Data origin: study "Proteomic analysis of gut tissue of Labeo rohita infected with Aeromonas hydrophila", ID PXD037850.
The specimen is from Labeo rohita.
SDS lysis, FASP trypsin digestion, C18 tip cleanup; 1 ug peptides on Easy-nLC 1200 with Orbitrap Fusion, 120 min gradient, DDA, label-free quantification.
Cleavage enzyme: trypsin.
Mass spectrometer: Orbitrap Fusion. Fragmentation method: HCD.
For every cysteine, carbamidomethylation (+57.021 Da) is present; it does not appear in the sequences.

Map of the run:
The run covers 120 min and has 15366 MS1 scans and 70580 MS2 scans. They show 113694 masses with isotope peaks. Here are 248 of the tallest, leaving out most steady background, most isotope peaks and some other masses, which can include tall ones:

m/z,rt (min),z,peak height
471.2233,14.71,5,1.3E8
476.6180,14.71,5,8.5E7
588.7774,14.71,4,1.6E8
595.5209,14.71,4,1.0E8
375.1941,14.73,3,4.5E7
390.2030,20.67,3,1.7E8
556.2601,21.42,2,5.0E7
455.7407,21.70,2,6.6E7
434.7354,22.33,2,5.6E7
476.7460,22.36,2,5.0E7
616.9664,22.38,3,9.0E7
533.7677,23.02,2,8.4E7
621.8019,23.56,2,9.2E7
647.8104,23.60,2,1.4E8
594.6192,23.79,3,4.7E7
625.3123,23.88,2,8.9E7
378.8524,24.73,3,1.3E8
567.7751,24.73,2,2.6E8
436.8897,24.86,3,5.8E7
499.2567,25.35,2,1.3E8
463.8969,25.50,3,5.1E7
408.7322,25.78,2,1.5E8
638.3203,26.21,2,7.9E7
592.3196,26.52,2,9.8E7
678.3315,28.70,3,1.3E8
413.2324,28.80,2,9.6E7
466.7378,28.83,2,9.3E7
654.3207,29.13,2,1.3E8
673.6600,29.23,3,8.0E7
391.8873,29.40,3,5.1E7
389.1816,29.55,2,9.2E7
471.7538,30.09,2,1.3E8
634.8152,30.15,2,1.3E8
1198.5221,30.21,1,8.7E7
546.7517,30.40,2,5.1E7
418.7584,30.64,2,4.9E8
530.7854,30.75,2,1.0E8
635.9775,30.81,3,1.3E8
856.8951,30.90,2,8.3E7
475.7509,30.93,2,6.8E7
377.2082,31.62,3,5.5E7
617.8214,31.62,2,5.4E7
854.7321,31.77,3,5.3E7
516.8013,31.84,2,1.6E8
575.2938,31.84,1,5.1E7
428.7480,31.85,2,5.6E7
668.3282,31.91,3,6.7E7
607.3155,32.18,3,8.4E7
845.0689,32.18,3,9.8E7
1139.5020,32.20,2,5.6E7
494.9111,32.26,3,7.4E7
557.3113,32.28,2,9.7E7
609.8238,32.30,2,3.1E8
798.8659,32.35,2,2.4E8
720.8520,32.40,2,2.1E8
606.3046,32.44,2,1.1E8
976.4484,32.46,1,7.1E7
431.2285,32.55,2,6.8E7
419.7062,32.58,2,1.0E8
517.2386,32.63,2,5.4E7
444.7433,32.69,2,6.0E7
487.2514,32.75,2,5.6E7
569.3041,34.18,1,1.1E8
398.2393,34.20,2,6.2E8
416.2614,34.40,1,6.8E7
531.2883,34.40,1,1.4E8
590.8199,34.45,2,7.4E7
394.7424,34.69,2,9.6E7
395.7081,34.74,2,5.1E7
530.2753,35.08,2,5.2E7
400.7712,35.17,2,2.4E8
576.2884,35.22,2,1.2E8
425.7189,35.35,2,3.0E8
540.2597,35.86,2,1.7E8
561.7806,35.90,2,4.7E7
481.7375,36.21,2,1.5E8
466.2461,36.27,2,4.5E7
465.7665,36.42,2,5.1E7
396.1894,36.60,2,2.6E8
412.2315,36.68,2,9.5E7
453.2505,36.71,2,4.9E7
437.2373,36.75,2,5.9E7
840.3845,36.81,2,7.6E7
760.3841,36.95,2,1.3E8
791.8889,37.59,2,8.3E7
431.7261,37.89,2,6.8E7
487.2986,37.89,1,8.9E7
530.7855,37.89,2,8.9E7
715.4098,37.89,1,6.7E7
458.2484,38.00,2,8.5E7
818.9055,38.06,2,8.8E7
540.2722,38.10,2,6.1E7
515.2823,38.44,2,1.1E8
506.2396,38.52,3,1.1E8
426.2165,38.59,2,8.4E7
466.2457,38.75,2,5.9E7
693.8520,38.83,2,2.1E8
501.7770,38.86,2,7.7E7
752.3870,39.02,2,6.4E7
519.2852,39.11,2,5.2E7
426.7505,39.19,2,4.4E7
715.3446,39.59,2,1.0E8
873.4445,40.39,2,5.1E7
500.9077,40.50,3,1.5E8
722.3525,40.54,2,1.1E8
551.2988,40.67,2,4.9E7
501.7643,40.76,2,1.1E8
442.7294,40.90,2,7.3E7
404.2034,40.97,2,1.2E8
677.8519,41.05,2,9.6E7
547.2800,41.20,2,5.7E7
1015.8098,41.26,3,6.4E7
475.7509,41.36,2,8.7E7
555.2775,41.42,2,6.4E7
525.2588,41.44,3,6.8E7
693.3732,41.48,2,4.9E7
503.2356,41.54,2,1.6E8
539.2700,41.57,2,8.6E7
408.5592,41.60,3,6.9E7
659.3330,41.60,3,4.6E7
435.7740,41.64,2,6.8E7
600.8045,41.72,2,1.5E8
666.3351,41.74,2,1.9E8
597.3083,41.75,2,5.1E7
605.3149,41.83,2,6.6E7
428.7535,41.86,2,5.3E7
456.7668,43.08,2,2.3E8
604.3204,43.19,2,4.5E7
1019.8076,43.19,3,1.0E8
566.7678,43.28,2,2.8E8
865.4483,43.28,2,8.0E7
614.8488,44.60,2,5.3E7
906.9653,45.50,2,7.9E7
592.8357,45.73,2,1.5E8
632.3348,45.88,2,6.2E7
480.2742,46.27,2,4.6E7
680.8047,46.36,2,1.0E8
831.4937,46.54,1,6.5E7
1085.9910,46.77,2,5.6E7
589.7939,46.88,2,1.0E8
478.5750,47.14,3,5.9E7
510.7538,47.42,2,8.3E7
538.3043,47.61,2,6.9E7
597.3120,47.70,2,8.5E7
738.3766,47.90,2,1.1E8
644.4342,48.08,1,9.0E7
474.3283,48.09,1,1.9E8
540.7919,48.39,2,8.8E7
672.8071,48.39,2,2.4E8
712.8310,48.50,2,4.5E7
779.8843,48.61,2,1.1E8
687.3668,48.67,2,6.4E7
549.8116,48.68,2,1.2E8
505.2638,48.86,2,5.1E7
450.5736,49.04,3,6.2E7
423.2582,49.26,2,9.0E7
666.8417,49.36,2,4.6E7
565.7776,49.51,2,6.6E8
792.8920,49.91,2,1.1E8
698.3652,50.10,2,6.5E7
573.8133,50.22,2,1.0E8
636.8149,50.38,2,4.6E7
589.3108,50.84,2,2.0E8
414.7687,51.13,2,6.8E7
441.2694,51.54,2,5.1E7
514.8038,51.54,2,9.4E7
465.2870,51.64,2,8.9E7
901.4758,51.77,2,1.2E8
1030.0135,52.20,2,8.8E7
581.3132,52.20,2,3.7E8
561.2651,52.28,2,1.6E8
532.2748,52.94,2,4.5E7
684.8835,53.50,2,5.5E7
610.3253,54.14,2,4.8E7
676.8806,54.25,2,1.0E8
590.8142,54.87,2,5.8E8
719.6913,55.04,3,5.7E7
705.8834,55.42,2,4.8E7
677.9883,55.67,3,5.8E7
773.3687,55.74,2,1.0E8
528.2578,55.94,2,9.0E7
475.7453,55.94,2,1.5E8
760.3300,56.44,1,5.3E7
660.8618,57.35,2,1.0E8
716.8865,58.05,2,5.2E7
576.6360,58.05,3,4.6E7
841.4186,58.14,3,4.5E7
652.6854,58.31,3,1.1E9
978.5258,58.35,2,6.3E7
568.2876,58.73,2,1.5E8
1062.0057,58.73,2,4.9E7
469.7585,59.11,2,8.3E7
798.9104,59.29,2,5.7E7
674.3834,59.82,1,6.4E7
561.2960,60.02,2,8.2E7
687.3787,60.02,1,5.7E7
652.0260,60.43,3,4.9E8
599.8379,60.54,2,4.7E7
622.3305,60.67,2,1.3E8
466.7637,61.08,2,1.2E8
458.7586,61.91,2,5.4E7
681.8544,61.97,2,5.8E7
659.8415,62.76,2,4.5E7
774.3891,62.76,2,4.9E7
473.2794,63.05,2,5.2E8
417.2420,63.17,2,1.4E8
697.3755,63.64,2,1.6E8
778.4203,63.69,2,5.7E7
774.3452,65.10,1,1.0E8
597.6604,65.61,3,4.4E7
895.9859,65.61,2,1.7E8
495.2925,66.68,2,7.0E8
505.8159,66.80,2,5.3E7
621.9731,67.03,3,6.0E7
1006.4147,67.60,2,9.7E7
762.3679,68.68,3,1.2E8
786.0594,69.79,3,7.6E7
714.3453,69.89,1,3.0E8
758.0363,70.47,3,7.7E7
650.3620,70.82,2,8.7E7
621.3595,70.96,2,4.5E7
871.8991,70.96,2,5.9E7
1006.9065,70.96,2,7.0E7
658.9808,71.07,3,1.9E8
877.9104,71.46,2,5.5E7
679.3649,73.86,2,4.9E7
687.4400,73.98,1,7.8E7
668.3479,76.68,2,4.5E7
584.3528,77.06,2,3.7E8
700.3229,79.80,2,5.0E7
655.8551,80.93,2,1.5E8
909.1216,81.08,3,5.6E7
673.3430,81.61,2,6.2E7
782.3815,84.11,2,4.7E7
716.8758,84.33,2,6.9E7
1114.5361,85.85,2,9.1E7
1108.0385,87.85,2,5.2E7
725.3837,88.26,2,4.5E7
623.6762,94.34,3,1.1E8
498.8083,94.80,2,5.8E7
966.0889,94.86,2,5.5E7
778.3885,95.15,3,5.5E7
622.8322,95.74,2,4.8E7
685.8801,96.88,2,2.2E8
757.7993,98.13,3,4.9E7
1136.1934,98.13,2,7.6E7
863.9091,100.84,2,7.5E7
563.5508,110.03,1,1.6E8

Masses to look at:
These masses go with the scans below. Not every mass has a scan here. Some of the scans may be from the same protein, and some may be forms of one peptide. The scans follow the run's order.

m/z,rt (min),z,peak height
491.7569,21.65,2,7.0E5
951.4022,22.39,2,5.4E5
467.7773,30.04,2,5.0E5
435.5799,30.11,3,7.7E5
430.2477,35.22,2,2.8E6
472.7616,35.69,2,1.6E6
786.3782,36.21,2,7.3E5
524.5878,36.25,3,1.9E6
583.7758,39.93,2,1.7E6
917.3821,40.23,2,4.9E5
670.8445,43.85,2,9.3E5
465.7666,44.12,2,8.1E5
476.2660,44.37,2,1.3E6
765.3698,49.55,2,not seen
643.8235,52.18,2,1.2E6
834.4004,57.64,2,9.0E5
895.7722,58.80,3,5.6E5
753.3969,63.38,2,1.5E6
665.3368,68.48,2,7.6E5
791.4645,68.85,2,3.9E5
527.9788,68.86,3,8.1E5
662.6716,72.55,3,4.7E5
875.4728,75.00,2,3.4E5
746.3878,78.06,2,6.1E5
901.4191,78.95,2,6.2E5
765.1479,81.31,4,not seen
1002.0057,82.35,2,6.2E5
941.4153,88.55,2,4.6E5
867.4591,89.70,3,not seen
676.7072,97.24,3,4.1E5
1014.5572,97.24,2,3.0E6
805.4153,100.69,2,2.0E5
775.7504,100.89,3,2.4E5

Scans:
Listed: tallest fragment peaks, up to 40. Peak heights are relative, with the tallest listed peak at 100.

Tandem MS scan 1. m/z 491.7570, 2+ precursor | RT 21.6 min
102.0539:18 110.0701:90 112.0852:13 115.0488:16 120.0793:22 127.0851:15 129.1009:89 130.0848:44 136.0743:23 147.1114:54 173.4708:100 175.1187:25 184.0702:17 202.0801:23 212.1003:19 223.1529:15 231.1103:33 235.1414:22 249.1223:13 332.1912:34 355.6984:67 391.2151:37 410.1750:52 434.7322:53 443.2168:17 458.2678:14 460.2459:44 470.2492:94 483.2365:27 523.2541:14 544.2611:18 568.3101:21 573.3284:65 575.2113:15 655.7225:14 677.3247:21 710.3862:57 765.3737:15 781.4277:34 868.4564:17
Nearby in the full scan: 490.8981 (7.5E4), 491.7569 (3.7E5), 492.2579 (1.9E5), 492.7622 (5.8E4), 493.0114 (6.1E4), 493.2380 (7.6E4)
Annotation: nothing assigned
Best candidate: no confident match

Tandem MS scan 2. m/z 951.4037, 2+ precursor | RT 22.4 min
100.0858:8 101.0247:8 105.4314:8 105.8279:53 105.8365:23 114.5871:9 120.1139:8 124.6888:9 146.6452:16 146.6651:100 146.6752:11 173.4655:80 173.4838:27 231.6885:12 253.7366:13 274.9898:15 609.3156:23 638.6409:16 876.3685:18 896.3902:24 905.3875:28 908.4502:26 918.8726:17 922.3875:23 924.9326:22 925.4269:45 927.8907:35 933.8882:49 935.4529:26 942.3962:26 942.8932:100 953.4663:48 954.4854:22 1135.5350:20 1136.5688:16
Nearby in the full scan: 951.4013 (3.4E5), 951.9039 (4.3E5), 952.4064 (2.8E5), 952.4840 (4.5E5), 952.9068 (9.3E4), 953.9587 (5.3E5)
Annotation: nothing assigned
Best candidate: none found

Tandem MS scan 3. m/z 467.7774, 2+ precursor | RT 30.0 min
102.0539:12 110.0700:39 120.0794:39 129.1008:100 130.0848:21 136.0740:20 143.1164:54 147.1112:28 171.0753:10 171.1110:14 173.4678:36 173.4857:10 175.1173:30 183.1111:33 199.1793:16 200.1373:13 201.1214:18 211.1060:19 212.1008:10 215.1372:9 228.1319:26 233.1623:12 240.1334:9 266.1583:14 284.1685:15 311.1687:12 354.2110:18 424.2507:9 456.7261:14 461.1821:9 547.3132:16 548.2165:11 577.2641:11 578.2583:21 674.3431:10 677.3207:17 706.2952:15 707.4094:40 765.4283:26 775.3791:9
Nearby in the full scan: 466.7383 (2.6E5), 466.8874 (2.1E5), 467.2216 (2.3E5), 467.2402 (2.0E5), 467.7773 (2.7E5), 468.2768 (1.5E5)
Annotation: y1 at 147.1112, y2 at 284.1685, y6 at 707.4094, y6 2+ at 354.2110, b2 at 228.1319, y1-H2O at 129.1008, y1-NH3 at 130.0848, y2-H2O at 266.1583, b2-NH3 at 211.1060, a2 at 200.1373, internal PNV at 311.1687, internal PNVL at 424.2507, immonium H at 110.0700
Best candidate: LNPNVLHK
Posterior probability: 40%
Other candidates: none of these 60%
Protein: 26S proteasome non-ATPase regulatory subunit 3 (ROHU_027124, A0A498M9B4), if the peptide is right

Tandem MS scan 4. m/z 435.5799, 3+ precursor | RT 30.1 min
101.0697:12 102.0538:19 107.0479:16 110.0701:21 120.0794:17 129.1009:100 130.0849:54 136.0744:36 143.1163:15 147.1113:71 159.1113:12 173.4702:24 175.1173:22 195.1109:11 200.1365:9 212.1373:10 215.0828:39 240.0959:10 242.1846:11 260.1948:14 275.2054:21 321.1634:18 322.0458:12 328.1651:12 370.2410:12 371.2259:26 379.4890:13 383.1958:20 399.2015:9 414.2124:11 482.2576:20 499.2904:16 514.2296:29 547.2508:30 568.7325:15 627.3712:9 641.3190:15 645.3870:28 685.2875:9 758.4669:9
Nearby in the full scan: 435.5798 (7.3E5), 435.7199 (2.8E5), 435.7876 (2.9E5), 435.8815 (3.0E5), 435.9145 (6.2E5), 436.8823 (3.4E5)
Annotation: y1 at 147.1113, y2 at 275.2054, y5 at 645.3870, y6 at 758.4669, b5 at 547.2508, y1-H2O at 129.1009, y1-NH3 at 130.0849, y5-H2O at 627.3712, y6-NH3 2+ at 371.2259, internal QIK at 370.2410, immonium Q at 101.0697, immonium E at 102.0538
Best candidate: KMESALEQIKK
Posterior probability: 90%
Other candidates: none
Protein: Transaldolase (H4Q32_014127, A0ABQ8LT06)

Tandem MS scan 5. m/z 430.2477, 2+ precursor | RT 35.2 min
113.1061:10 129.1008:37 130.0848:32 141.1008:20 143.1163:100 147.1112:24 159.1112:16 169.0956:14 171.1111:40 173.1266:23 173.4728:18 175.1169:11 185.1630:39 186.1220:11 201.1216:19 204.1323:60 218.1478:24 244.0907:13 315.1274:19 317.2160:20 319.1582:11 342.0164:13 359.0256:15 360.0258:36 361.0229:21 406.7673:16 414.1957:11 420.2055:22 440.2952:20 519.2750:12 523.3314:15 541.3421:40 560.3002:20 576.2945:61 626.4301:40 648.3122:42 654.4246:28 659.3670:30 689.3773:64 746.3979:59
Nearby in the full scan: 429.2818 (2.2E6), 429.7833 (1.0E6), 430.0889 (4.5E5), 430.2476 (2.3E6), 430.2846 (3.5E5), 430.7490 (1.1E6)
Annotation: y1 at 147.1112, y2 at 218.1478, y4 at 420.2055, y5 at 519.2750, y6 at 576.2945, y7 at 689.3773, b2 at 171.1111, y1-H2O at 129.1008, y1-NH3 at 130.0848, y2-NH3 at 201.1216, a2 at 143.1163
Best candidate: AVLGVSDAK
Posterior probability: 99%
Other candidates: none
Protein: Nucleolar protein 56 (H4Q32_019624, A0ABQ8LLH3)

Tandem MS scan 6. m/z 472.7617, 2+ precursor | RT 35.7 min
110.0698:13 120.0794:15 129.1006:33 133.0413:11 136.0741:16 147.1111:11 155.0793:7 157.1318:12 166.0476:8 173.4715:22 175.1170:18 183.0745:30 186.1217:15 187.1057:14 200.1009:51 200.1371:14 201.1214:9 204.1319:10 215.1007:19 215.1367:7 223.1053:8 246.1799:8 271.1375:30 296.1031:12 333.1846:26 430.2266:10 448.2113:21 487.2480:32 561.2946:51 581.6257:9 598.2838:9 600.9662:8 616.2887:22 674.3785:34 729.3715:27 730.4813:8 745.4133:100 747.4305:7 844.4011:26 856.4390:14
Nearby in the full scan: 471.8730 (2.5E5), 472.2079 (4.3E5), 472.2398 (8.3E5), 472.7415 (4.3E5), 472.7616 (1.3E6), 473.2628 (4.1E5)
Annotation: y1 at 175.1170, y3 at 333.1846, y4 at 448.2113, y5 at 561.2946, y6 at 674.3785, y7 at 745.4133, b2 at 200.1009, b3 at 271.1375, y8-NH3 at 856.4390, b2-NH3 at 183.0745
Best candidate: AQAILDASR
Posterior probability: 99%
Other candidates: none
Protein: Nucleolar protein 56 (H4Q32_019624, A0ABQ8LLH3)

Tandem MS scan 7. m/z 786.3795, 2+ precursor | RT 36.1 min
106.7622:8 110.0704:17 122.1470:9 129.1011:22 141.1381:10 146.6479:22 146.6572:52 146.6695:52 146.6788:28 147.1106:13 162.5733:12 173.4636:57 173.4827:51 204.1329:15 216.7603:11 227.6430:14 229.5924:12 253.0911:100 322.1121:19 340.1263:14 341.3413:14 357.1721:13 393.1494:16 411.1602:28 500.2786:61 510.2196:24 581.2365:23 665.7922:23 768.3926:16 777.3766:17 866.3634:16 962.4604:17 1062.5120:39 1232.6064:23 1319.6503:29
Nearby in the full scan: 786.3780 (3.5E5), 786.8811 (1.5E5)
Annotation: y1 at 147.1106, y5 at 500.2786, y10 at 1062.5120, y12 at 1232.6064, y13 at 1319.6503, b2 at 253.0911, b3 at 340.1263, b4 at 411.1602, b5 at 510.2196, y1-H2O at 129.1011, b3-H2O at 322.1121, b4-H2O at 393.1494, parent-H2O 2+ at 777.3766, immonium H at 110.0704
Best candidate: DHSAVTCSLTPQGAK
Posterior probability: 90%
Other candidates: none
Protein: Transaldolase (H4Q32_014127, A0ABQ8LT06)

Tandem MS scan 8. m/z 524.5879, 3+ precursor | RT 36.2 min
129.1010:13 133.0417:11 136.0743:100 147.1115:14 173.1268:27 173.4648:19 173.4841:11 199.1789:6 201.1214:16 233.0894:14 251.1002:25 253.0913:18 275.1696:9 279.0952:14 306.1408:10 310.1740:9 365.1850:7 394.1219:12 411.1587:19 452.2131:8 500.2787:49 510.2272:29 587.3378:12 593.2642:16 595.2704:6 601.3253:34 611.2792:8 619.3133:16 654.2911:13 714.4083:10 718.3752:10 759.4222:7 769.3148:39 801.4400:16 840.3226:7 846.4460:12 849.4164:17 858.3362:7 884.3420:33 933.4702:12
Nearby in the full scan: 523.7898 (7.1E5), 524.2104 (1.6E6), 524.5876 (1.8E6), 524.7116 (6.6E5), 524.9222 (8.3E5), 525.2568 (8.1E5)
The same neutral mass as scan 7, in a different charge state and at about the same time. The peaks in common include scan 7's b2, b4, b5, y1 and y5.
Annotation: y1 at 147.1115, y3 at 275.1696, y5 at 500.2787, y6 at 601.3253, y7 at 714.4083, y8 at 801.4400, b2 at 253.0913, b4 at 411.1587, b5 at 510.2272, b6 at 611.2792, b6 2+ at 306.1408, b8 at 858.3362, y1-H2O at 129.1010, y2-NH3 at 201.1214, b6-H2O at 593.2642, b8-H2O at 840.3226, immonium C(cam) at 133.0417
Best candidate: DHSAVTCSLTPQGAK
Posterior probability: 99%
Other candidates: none
Protein: Transaldolase (H4Q32_014127, A0ABQ8LT06)

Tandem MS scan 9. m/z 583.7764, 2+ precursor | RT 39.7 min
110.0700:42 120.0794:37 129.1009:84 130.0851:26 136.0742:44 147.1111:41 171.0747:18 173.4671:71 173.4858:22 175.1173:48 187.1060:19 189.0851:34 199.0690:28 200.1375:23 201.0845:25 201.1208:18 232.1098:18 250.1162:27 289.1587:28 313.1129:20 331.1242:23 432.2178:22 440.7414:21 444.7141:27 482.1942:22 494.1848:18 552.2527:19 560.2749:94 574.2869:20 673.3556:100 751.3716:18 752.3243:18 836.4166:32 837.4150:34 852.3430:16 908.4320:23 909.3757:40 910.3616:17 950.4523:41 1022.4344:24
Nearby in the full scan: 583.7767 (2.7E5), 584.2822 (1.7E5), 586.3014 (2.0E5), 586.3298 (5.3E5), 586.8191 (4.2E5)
Annotation: y1 at 175.1173, y3 at 432.2178, y4 at 560.2749, y5 at 673.3556, y6 at 836.4166, y7 at 950.4523, b3 at 331.1242, b4 at 494.1848, b2-H2O at 199.0690, b3-H2O at 313.1129, a2 at 189.0851, immonium Y at 136.0742, y6 isotope at 837.4150
Best candidate: DTNYLQQER
Posterior probability: 99%
Other candidates: none
Protein: DLA class II histocompatibility antigen, DR-1 beta chain (H4Q32_024823, A0ABQ8L3W4)

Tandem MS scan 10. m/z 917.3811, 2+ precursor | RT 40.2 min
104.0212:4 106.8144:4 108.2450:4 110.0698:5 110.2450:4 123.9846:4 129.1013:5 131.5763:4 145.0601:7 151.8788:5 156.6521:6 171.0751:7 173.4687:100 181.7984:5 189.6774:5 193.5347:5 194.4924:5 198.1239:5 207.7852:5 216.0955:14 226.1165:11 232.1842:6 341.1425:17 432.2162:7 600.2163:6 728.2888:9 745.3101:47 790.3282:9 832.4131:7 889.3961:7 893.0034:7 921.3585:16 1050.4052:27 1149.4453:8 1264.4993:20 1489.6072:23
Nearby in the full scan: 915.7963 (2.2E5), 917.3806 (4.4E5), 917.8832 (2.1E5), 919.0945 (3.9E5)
Annotation: y3 at 432.2162, y6 at 790.3282, y7 at 921.3585, y8 at 1050.4052, y10 at 1264.4993, y12 at 1489.6072, y12 2+ at 745.3101, b2 at 145.0601, b3 at 216.0955, internal PQD at 341.1425
Best candidate: SGAEPQDVEMNEDEQR
Posterior probability: 99%
Other candidates: none
Protein: 26S proteasome non-ATPase regulatory subunit 3 (ROHU_027124, A0A498M9B4)

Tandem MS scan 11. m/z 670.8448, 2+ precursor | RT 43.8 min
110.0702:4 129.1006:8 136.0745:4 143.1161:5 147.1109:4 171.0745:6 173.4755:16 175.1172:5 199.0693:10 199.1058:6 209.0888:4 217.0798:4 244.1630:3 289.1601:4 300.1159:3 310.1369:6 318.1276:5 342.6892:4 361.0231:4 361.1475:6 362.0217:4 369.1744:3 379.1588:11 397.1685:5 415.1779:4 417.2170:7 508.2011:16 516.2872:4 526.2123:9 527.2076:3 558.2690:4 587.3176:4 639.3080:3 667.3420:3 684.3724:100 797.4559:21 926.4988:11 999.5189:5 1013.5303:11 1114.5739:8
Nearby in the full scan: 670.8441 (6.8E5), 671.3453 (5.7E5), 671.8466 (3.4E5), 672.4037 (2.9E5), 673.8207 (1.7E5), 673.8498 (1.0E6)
Annotation: y1 at 175.1172, y2 at 289.1601, y3 at 417.2170, y4 at 516.2872, y5 at 587.3176, y6 at 684.3724, y6 2+ at 342.6892, y7 at 797.4559, y8 at 926.4988, y9 at 1013.5303, y10 at 1114.5739, b4 at 415.1779, y6-NH3 at 667.3420, b2-H2O at 209.0888, b3-H2O at 310.1369, b4-H2O at 397.1685, b5-H2O at 526.2123, a2 at 199.1058, internal SE-H2O at 199.0693, internal SE at 217.0798, internal TSE-H2O at 300.1159, internal TSE at 318.1276
Best candidate: EPTSELPAVQNR
Posterior probability: 99%
Other candidates: none
Protein: Beta-galactosidase (H4Q32_014263, A0ABQ8LTD1)

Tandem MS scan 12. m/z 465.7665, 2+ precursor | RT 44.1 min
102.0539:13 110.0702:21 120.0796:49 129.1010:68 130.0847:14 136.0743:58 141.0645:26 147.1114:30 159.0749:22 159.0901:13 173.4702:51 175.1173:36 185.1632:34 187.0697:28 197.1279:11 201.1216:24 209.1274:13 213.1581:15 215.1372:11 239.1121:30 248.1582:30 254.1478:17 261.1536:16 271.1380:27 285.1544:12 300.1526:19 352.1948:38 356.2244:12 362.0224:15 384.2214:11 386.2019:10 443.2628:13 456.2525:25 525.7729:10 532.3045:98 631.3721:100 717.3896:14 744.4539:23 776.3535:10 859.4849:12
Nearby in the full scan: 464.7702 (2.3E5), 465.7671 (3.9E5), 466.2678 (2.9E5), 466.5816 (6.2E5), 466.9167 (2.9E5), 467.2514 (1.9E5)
Annotation: y1 at 147.1114, y2 at 248.1582, y5 at 532.3045, y6 at 631.3721, y7 at 744.4539, y8 at 859.4849, b2 at 187.0697, b3 at 300.1526, y1-H2O at 129.1010, y1-NH3 at 130.0847, a2 at 159.0749, internal VGN at 271.1380, internal GNI at 285.1544, internal IVGN at 384.2214, internal GNIT at 386.2019
Best candidate: ADIVGNITK
Posterior probability: 99%
Other candidates: none
Protein: Transient receptor potential cation channel subfamily V member 4 (ROHU_017518, A0A498NG89)

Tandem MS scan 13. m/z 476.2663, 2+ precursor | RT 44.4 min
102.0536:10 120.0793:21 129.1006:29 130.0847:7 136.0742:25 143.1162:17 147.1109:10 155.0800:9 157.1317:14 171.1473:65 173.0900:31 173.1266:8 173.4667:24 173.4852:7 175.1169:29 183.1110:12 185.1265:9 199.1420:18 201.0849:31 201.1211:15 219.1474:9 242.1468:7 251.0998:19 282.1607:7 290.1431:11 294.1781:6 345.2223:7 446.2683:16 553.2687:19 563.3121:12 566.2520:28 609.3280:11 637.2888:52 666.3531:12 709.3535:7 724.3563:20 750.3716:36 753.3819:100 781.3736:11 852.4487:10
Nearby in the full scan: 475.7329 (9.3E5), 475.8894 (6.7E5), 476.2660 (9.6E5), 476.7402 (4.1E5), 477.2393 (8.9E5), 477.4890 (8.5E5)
Annotation: y1 at 175.1169, y4 at 553.2687, y5 at 666.3531, y6 at 753.3819, y7 at 852.4487, b2 at 199.1420, a2 at 171.1473, immonium Y at 136.0742
Best candidate: VVSLTNYR
Posterior probability: 99%
Other candidates: none
Protein: Nucleolar protein 56 (H4Q32_019624, A0ABQ8LLH3)

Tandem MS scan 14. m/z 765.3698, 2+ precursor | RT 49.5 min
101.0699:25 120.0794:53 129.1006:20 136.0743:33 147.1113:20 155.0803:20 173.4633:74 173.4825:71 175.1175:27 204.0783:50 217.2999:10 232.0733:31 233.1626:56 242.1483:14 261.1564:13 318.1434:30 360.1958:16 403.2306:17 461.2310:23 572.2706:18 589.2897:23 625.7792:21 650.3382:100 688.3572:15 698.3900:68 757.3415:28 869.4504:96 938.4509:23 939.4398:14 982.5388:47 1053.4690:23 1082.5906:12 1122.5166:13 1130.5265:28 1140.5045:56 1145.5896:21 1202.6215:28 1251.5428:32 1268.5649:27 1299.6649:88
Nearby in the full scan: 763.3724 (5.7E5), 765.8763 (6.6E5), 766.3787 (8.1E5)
Annotation: y1 at 147.1113, y4 at 461.2310, y5 at 589.2897, y6 at 688.3572, y8 at 938.4509, y9 at 1053.4690, y10 at 1140.5045, y11 at 1268.5649, b2 at 261.1564, y1-H2O at 129.1006, y11-NH3 at 1251.5428, y11-H2O 2+ at 625.7792, a2 at 233.1626, immonium Q at 101.0699, immonium F at 120.0794, immonium Y at 136.0743
Best candidate: FLQSDSYVQNAEK isolated at M+1
Posterior probability: 99%
Other candidates: none
Protein: Beta,beta-carotene 9',10'-oxygenase (H4Q32_003038, A0ABQ8MPY2)

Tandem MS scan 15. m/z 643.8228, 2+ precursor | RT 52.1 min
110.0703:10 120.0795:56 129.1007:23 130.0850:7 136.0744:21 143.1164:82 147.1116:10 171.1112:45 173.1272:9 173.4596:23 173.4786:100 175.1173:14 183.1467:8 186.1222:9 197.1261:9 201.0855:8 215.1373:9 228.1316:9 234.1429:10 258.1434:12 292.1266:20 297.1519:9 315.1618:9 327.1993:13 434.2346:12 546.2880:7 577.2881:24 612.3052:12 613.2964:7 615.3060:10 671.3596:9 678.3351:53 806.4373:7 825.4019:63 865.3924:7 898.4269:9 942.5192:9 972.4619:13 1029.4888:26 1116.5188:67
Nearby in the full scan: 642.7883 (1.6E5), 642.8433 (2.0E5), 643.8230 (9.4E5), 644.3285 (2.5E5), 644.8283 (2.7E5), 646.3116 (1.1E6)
Annotation: y1 at 147.1116, y2 at 234.1429, y6 at 577.2881, y7 at 678.3351, y8 at 825.4019, y9 at 972.4619, y10 at 1029.4888, y11 at 1116.5188, b2 at 171.1112, b3 at 258.1434, b4 at 315.1618, y1-H2O at 129.1007, y1-NH3 at 130.0850, b4-H2O at 297.1519, a2 at 143.1164, internal SGF at 292.1266, immonium F at 120.0795
Best candidate: AVSGFFTSNAASK
Posterior probability: 99%
Other candidates: none
Protein: 26S proteasome non-ATPase regulatory subunit 3 (ROHU_027124, A0A498M9B4)

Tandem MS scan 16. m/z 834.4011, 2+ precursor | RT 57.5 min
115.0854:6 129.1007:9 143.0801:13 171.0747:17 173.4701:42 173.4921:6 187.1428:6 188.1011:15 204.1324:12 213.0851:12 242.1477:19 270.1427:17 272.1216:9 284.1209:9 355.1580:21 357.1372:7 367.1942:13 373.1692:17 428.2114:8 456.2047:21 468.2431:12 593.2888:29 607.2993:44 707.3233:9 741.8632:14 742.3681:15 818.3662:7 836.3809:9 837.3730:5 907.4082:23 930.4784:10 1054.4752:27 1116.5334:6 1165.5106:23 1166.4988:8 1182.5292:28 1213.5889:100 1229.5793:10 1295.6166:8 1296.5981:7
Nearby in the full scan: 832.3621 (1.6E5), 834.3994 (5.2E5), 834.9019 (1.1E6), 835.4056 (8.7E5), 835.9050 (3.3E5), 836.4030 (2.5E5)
Annotation: y2 at 204.1324, y3 at 367.1942, y5 at 593.2888, y6 at 707.3233, y8 at 907.4082, y9 at 1054.4752, y10 at 1182.5292, y11 at 1295.6166, b2 at 143.0801, b3 at 272.1216, b4 at 373.1692, y1-H2O at 129.1007, y7-H2O at 818.3662, y10-NH3 at 1165.5106, b4-H2O at 355.1580, b5-H2O at 468.2431, a2 at 115.0854
Best candidate: AAETIQFAENPEYGK
Posterior probability: 99%
Other candidates: none
Protein: Beta-galactosidase (H4Q32_014263, A0ABQ8LTD1)

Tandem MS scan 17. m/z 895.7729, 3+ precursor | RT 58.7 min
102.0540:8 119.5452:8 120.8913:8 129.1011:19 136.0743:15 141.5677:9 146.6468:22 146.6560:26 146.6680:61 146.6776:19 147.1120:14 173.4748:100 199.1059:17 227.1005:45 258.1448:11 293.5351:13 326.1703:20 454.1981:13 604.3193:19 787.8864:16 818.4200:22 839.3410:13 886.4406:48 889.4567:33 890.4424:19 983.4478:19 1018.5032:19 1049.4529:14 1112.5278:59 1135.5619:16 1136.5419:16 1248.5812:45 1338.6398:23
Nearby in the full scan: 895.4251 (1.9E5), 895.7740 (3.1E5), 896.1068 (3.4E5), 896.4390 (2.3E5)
Annotation: y1 at 147.1120, y5 at 604.3193, y7 at 818.4200, y8 at 889.4567, y9 at 1018.5032, y11 at 1248.5812, b8 at 886.4406, b10 at 1112.5278, b12 at 1338.6398, y1-H2O at 129.1011, y2-H2O at 258.1448, b18-NH3 2+ at 983.4478, internal PEV at 326.1703, immonium E at 102.0540
Best candidate: KIDTVEAEPEPEVTEEADVTQVEK
Posterior probability: 90%
Other candidates: none
Protein: Nucleolar protein 56 (H4Q32_019624, A0ABQ8LLH3)

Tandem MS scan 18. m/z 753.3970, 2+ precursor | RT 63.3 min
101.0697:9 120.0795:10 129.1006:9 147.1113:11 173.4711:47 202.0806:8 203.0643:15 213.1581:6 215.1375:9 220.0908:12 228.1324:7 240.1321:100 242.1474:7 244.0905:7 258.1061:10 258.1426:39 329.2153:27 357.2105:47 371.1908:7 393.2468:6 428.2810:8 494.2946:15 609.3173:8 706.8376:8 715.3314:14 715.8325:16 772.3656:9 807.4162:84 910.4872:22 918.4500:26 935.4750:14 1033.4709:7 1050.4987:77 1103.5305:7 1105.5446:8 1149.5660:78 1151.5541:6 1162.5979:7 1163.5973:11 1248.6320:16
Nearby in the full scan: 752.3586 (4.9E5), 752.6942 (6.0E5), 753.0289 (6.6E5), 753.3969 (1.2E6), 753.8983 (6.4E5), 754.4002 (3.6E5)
Annotation: y1 at 147.1113, y3 at 393.2468, y4 at 494.2946, y5 at 609.3173, y7 at 807.4162, y8 at 935.4750, y9 at 1050.4987, y10 at 1149.5660, y11 at 1248.6320, b3 at 258.1426, b4 at 357.2105, y1-H2O at 129.1006, y8-NH3 at 918.4500, y9-NH3 at 1033.4709, b3-H2O at 240.1321, a4 at 329.2153, internal LV at 213.1581, internal DQ at 244.0905, immonium Q at 101.0697, immonium F at 120.0795
Best candidate: GSLVVDQPTDTFVK
Posterior probability: 99%
Other candidates: none
Protein: Beta-galactosidase (H4Q32_014263, A0ABQ8LTD1)

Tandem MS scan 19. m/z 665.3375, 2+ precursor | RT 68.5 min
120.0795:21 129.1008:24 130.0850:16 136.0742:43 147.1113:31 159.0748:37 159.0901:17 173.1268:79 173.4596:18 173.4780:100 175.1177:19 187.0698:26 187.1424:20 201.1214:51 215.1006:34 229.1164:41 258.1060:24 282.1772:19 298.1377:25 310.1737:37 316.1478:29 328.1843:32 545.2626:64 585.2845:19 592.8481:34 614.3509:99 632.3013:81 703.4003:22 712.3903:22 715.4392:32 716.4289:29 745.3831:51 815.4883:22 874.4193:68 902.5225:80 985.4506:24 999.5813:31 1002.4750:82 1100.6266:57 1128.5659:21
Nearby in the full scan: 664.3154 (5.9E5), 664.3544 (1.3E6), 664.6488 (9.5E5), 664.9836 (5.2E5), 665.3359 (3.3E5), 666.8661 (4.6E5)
Annotation: y1 at 175.1177, y5 at 545.2626, y6 at 632.3013, y7 at 745.3831, y8 at 874.4193, y9 at 1002.4750, b2 at 215.1006, b3 at 328.1843, b5 at 585.2845, y9-NH3 at 985.4506, b3-H2O at 310.1737
Best candidate: (+42.01)-ATIQELSPESGR
Posterior probability: 99%
Other candidates: none
Protein: Ribosomal L1 domain-containing protein 1 (ROHU_030156, A0A498L965)
Likely co-fragmented peptide: LDSLSVNLQTIK (2+), giving y1 at 147.1113, b2 at 229.1164, b3 at 316.1478, y6 at 716.4289, y7 at 815.4883, y8 at 902.5225

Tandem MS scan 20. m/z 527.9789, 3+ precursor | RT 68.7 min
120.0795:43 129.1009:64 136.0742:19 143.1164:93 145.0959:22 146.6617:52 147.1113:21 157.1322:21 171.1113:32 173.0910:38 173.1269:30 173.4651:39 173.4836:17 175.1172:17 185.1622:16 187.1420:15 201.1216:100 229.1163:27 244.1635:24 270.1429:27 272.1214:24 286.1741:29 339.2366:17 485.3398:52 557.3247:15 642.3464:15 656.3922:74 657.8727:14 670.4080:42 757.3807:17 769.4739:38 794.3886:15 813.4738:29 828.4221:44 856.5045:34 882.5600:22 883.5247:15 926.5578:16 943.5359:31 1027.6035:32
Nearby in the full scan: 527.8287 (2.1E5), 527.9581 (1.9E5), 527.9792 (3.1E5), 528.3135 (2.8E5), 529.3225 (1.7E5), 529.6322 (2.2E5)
Annotation: y1 at 147.1113, y4 at 485.3398, y7 at 813.4738, y8 at 926.5578, y9 at 1027.6035, b2 at 171.1113, y1-H2O at 129.1009, a2 at 143.1164, internal VGD at 272.1214, internal PLK at 339.2366
Best candidate: GLVGDITLDNVPLKK
Posterior probability: 90%
Other candidates: none
Protein: Beta-galactosidase (H4Q32_014263, A0ABQ8LTD1)
Likely co-fragmented peptide: TALVLEALPK (2+), giving b2 at 173.0910, y2 at 244.1635, b3 at 286.1741, y5 at 557.3247, y6 at 670.4080, y7 at 769.4739, y8 at 882.5600

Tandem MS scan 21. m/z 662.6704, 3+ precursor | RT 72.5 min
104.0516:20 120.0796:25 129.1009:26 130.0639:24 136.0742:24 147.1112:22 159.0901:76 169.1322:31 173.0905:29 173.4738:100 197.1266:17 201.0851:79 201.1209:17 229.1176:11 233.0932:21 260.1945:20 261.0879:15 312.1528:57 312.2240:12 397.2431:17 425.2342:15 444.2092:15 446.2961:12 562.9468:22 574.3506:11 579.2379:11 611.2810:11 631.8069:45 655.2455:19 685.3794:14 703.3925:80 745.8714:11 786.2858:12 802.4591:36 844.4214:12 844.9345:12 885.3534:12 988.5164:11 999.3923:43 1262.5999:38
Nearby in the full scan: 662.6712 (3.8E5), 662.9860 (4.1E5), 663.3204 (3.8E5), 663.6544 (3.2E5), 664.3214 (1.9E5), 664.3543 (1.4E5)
Annotation: y1 at 147.1112, y7 at 844.4214, y11 at 1262.5999, y11 2+ at 631.8069, y15 3+ at 562.9468, b2 at 201.0851, y1-H2O at 129.1009, a2 at 173.0905, internal PVD at 312.1528, internal EVPV at 425.2342, immonium F at 120.0796, immonium Y at 136.0742
Best candidate: AEVPVDIPYGTHGLFNEK
Posterior probability: 90%
Other candidates: none
Protein: Beta,beta-carotene 9',10'-oxygenase (H4Q32_003038, A0ABQ8MPY2)
Likely co-fragmented peptide: MEQEHMVNWVEQSVIK (3+), giving y2 at 260.1945, b2 at 261.0879, y4 at 446.2961, y5 at 574.3506, b5 at 655.2455, y6 at 703.3925, b6 at 786.2858, y7 at 802.4591, b7 at 885.3534, b8 at 999.3923

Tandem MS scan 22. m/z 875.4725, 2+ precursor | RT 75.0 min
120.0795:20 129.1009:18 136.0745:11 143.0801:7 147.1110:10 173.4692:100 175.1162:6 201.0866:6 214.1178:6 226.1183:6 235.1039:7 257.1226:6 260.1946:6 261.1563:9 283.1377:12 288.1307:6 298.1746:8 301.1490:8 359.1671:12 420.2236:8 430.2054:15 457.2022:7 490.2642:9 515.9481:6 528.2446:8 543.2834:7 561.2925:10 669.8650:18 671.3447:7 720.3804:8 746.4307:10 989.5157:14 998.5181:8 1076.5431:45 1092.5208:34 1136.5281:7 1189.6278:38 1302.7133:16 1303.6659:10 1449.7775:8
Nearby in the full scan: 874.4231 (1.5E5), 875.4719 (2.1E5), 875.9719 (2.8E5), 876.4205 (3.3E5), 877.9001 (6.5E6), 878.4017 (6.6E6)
Annotation: y1 at 147.1110, y2 at 260.1946, y7 at 746.4307, y9 at 989.5157, y10 at 1076.5431, y11 at 1189.6278, y12 at 1302.7133, y13 at 1449.7775, b2 at 143.0801, b3 at 214.1178, b4 at 301.1490, b6 at 561.2925, y1-H2O at 129.1009, b4-H2O at 283.1377, b5-H2O at 430.2054, b6-H2O at 543.2834, internal SF at 235.1039, internal FI at 261.1563, immonium F at 120.0795
Best candidate: AAASFILSNESNTALLK
Posterior probability: 99%
Other candidates: none
Protein: Ran-binding protein 6 (H4Q32_025782, A0ABQ8KZW9)

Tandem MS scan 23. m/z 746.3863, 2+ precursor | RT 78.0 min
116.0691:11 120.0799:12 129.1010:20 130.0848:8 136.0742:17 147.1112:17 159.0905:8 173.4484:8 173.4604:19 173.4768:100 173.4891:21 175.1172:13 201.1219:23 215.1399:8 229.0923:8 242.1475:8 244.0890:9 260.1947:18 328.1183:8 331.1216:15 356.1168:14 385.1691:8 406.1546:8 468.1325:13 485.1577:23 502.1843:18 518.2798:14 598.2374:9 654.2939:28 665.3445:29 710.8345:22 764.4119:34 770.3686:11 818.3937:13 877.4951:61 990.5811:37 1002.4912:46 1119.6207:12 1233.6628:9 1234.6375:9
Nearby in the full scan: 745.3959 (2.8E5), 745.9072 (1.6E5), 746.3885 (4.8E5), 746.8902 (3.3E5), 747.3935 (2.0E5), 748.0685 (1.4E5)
Annotation: y1 at 147.1112, y2 at 260.1947, y4 at 518.2798, y5 at 665.3445, y6 at 764.4119, y7 at 877.4951, y8 at 990.5811, y9 at 1119.6207, y10 at 1233.6628, b5 at 502.1843, y1-H2O at 129.1010, y1-NH3 at 130.0848, b4-NH3 at 356.1168, b5-NH3 at 485.1577, b6-NH3 at 598.2374, internal NN at 229.0923, internal NE at 244.0890, internal FEE at 406.1546, immonium F at 120.0799
Best candidate: SGNNEIIVFEELK
Posterior probability: 99%
Other candidates: none
Protein: Beta-galactosidase (H4Q32_014263, A0ABQ8LTD1)

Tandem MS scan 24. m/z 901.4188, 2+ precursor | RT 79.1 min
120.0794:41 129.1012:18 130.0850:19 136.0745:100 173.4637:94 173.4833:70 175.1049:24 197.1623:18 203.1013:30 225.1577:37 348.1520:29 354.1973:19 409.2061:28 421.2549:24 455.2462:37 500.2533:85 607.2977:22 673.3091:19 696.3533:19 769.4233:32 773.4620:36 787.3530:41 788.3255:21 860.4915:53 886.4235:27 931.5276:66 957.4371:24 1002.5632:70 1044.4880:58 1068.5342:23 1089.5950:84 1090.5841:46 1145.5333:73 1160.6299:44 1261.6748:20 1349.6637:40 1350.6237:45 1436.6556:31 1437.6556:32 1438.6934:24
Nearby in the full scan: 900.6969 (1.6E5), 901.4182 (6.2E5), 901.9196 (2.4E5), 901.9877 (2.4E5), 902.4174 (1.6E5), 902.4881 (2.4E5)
Annotation: y3 at 409.2061, y5 at 673.3091, y6 at 787.3530, y7 at 886.4235, y9 at 1044.4880, y10 at 1145.5333, y13 at 1436.6556, b2 at 203.1013, y1-H2O at 129.1012, y1-NH3 at 130.0850, b3-H2O at 348.1520, a2 at 175.1049, immonium F at 120.0794, immonium Y at 136.0745, y13 isotope at 1437.6556
Best candidate: TTYSGFTSAVNTYFDK
Posterior probability: 99%
Other candidates: none
Protein: Beta-galactosidase (H4Q32_014263, A0ABQ8LTD1)

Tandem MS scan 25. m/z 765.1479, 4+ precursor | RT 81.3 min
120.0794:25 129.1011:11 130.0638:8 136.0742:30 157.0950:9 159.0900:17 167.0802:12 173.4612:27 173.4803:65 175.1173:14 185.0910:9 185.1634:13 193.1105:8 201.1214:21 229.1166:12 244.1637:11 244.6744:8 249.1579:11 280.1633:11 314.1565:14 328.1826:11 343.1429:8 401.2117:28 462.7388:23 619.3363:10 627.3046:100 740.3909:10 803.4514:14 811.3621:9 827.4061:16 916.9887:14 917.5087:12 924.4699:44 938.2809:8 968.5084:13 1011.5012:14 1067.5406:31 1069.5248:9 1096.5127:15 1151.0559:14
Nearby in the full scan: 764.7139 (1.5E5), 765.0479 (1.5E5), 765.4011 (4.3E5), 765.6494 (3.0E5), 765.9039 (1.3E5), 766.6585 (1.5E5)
Annotation: y1 at 175.1173, y3 at 401.2117, y5 at 627.3046, y5 2+ at 314.1565, y6 at 740.3909, y7 at 827.4061, y8 at 924.4699, y8 2+ at 462.7388, b2 at 201.1214, b7 at 811.3621, b17 2+ at 916.9887, b19 2+ at 1067.5406, b3-H2O at 343.1429, b21-NH3 2+ at 1151.0559, internal PS-CO at 157.0950, internal PS-H2O at 167.0802, internal PS at 185.0910, internal ID at 229.1166, immonium W at 159.0900
Best candidate: ISCVVDHAGLTKPIIIDWDPSLPEPER
Posterior probability: 90%
Other candidates: none
Protein: DLA class II histocompatibility antigen, DR-1 beta chain (H4Q32_024823, A0ABQ8L3W4)

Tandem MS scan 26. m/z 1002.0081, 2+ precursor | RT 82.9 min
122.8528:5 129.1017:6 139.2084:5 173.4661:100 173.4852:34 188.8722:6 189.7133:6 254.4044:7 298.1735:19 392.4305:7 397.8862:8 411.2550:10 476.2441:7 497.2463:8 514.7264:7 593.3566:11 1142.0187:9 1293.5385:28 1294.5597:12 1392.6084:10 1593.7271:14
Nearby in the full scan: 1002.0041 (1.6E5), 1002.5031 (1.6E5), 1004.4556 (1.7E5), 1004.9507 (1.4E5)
Annotation: y11 at 1293.5385, y12 at 1392.6084, b3 at 298.1735, b4 at 411.2550, b6-H2O at 593.3566
Best candidate: TPVISLVGNDACWSQISR
Posterior probability: 60%
Other candidates: none of these 40%
Protein: Beta-galactosidase (H4Q32_014263, A0ABQ8LTD1), if the peptide is right

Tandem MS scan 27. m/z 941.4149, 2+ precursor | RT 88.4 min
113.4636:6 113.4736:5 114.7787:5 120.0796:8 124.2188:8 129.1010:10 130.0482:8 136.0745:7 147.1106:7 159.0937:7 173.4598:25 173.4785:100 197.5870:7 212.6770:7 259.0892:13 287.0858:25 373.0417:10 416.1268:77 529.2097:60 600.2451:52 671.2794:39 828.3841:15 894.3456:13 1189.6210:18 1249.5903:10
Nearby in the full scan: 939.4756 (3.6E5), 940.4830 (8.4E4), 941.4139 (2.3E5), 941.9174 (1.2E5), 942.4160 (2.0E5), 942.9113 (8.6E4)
Annotation: nothing assigned
Best candidate: none found

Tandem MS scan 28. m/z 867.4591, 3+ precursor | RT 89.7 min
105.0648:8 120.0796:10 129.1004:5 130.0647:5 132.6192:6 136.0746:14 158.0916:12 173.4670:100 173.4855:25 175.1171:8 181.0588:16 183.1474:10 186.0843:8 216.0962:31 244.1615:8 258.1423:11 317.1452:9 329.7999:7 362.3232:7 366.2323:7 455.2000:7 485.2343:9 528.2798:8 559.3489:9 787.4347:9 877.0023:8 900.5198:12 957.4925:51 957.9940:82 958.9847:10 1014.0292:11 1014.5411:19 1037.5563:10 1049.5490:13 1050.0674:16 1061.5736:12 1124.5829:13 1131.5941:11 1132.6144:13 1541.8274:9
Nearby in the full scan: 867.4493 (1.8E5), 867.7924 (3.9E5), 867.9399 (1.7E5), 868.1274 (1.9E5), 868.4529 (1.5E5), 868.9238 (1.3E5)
Annotation: y1 at 175.1171, y7 at 787.4347, y8 at 900.5198, y9 at 1037.5563, y10 at 1124.5829, y17 2+ at 957.4925, y18 2+ at 1014.0292, y19 2+ at 1049.5490, b2 at 216.0962, b3 at 317.1452, y1-NH3 at 158.0916, b5-H2O at 485.2343, internal SVA at 258.1423, immonium Y at 136.0746, y17 2+ isotope at 957.9940
Best candidate: SQTSVALPIYTSDLSHLALVEEAR
Posterior probability: 90%
Other candidates: none
Protein: Ribosomal L1 domain-containing protein 1 (ROHU_030156, A0A498L965)

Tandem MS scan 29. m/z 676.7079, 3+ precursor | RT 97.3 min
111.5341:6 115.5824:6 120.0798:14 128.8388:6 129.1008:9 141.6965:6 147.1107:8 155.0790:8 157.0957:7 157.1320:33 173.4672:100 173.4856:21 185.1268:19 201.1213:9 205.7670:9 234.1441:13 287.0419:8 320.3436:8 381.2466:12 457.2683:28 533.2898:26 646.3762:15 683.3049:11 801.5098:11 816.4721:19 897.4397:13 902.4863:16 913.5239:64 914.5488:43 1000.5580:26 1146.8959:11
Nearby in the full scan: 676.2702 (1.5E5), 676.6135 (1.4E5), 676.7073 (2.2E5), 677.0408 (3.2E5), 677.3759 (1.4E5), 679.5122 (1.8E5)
Annotation: y1 at 147.1107, y2 at 234.1441, y5 at 533.2898, y6 at 646.3762, y8 at 816.4721, y9 at 913.5239, y9 2+ at 457.2683, y10 at 1000.5580, b2 at 185.1268, y1-H2O at 129.1008, b7-H2O at 683.3049, b9-H2O at 897.4397, a2 at 157.1320, internal PG at 155.0790, internal IS at 201.1213, internal PGLL at 381.2466
Best candidate: ALAGCDLLTISPGLLGELSK
Posterior probability: 90%
Other candidates: none
Protein: Transaldolase (H4Q32_014127, A0ABQ8LT06)

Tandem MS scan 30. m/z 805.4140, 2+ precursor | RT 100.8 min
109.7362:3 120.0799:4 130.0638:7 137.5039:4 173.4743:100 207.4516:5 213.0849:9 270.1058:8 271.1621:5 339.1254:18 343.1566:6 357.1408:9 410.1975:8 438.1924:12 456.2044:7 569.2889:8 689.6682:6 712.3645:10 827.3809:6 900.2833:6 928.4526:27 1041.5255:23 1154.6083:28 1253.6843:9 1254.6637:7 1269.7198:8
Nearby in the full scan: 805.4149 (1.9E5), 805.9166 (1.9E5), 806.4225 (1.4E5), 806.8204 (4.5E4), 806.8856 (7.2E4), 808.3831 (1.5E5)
Annotation: y6 at 712.3645, y8 at 928.4526, y9 at 1041.5255, y10 at 1154.6083, y11 at 1253.6843, b2 at 213.0849, b3 at 270.1058, b4 at 357.1408, b5 at 456.2044, b6 at 569.2889, b4-H2O at 339.1254, b5-H2O at 438.1924, immonium F at 120.0799
Best candidate: DPGSVLITDFFGSVR
Posterior probability: 99%
Other candidates: none
Protein: GPI-anchor transamidase (ROHU_014333, A0A498NTP8)

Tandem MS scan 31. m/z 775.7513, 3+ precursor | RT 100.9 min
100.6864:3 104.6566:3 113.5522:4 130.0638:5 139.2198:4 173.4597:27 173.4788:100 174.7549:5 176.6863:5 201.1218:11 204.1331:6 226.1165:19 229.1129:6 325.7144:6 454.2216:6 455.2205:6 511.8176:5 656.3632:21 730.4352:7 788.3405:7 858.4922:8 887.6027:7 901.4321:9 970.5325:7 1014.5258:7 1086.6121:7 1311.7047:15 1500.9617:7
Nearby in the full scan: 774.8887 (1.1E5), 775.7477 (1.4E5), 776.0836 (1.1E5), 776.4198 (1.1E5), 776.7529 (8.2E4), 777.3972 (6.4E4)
Annotation: y2 at 204.1331, y7 at 730.4352, y8 at 858.4922, y10 at 1086.6121, y12 at 1311.7047, y12 2+ at 656.3632, b2 at 229.1129, b7 at 788.3405, b8 at 901.4321, b9 at 1014.5258, y9-NH3 at 970.5325, a2 at 201.1218
Best candidate: EVEEIGMLLPQVEQSVLNLGK
Posterior probability: 90%
Other candidates: none
Protein: Nucleolar protein 56 (H4Q32_019624, A0ABQ8LLH3)

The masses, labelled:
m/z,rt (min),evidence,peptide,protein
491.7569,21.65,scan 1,unknown,-
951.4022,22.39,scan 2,unknown,-
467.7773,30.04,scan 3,LNPNVLHK (only a guess),"26S proteasome non-ATPase regulatory subunit 3 (A0A498M9B4), if the peptide is right"
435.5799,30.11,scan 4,KMESALEQIKK,Transaldolase (A0ABQ8LT06)
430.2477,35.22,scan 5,AVLGVSDAK,Nucleolar protein 56 (A0ABQ8LLH3)
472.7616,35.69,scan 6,AQAILDASR,Nucleolar protein 56 (A0ABQ8LLH3)
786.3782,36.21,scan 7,DHSAVTCSLTPQGAK,Transaldolase (A0ABQ8LT06)
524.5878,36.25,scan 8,DHSAVTCSLTPQGAK,Transaldolase (A0ABQ8LT06)
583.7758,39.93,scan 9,DTNYLQQER,"DLA class II histocompatibility antigen, DR-1 beta chain (A0ABQ8L3W4)"
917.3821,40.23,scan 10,SGAEPQDVEMNEDEQR,26S proteasome non-ATPase regulatory subunit 3 (A0A498M9B4)
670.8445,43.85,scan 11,EPTSELPAVQNR,Beta-galactosidase (A0ABQ8LTD1)
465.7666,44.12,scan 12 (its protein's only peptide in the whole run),ADIVGNITK,Transient receptor potential cation channel subfamily V member 4 (A0A498NG89) (rests on one peptide)
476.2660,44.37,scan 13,VVSLTNYR,Nucleolar protein 56 (A0ABQ8LLH3)
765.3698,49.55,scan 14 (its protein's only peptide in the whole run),FLQSDSYVQNAEK isolated at M+1,"Beta,beta-carotene 9',10'-oxygenase (A0ABQ8MPY2) (rests on one peptide)"
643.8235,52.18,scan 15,AVSGFFTSNAASK,26S proteasome non-ATPase regulatory subunit 3 (A0A498M9B4)
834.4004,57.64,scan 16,AAETIQFAENPEYGK,Beta-galactosidase (A0ABQ8LTD1)
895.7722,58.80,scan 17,KIDTVEAEPEPEVTEEADVTQVEK,Nucleolar protein 56 (A0ABQ8LLH3)
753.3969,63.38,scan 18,GSLVVDQPTDTFVK,Beta-galactosidase (A0ABQ8LTD1)
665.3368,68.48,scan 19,(+42.01)-ATIQELSPESGR,Ribosomal L1 domain-containing protein 1 (A0A498L965)
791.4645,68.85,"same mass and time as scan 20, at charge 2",GLVGDITLDNVPLKK,Beta-galactosidase (A0ABQ8LTD1)
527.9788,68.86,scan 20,GLVGDITLDNVPLKK,Beta-galactosidase (A0ABQ8LTD1)
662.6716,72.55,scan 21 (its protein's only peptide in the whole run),AEVPVDIPYGTHGLFNEK,"Beta,beta-carotene 9',10'-oxygenase (A0ABQ8MPY2) (rests on one peptide)"
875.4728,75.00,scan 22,AAASFILSNESNTALLK,Ran-binding protein 6 (A0ABQ8KZW9)
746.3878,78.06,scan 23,SGNNEIIVFEELK,Beta-galactosidase (A0ABQ8LTD1)
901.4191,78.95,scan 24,TTYSGFTSAVNTYFDK,Beta-galactosidase (A0ABQ8LTD1)
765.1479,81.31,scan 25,ISCVVDHAGLTKPIIIDWDPSLPEPER,"DLA class II histocompatibility antigen, DR-1 beta chain (A0ABQ8L3W4)"
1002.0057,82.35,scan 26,TPVISLVGNDACWSQISR (uncertain),"Beta-galactosidase (A0ABQ8LTD1), if the peptide is right"
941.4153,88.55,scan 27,unknown,-
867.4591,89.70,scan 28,SQTSVALPIYTSDLSHLALVEEAR,Ribosomal L1 domain-containing protein 1 (A0A498L965)
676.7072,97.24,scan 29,ALAGCDLLTISPGLLGELSK,Transaldolase (A0ABQ8LT06)
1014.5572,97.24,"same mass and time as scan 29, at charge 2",ALAGCDLLTISPGLLGELSK,Transaldolase (A0ABQ8LT06)
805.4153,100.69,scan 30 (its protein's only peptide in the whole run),DPGSVLITDFFGSVR,GPI-anchor transamidase (A0A498NTP8) (rests on one peptide)
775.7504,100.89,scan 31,EVEEIGMLLPQVEQSVLNLGK,Nucleolar protein 56 (A0ABQ8LLH3)

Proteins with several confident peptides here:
- Scans 4, 7, 8 and 29: 3 peptides of Transaldolase (H4Q32_014127, A0ABQ8LT06). These scans cover residues 10-20 and 273-307 of its 364 residues.
- Scans 5, 6, 13, 17 and 31: 5 peptides of Nucleolar protein 56 (H4Q32_019624, A0ABQ8LLH3). These scans cover residues 21-41, 92-100, 242-250, 272-279 and 510-533 of its 545 residues.
- Scans 9 and 25: 2 peptides of DLA class II histocompatibility antigen, DR-1 beta chain (H4Q32_024823, A0ABQ8L3W4). These scans cover residues 322-330 and 429-455 of its 491 residues.
- Scans 10 and 15: 2 peptides of 26S proteasome non-ATPase regulatory subunit 3 (ROHU_027124, A0A498M9B4). These scans cover residues 19-34 and 96-108 of its 514 residues. Scan 3 may belong here too.
- Scans 11, 16, 18, 20, 23 and 24: 6 peptides of Beta-galactosidase (H4Q32_014263, A0ABQ8LTD1). These scans cover residues 297-312, 519-530, 653-667, 683-696 and 733-760 of its 1912 residues. Scan 26 may belong here too.
- Scans 14 and 21: 2 peptides of Beta,beta-carotene 9',10'-oxygenase (H4Q32_003038, A0ABQ8MPY2). These scans cover residues 98-110 and 531-548 of its 549 residues.
- Scans 19 and 28: 2 peptides of Ribosomal L1 domain-containing protein 1 (ROHU_030156, A0A498L965). These scans cover residues 2-13 and 1014-1037 of its 1987 residues.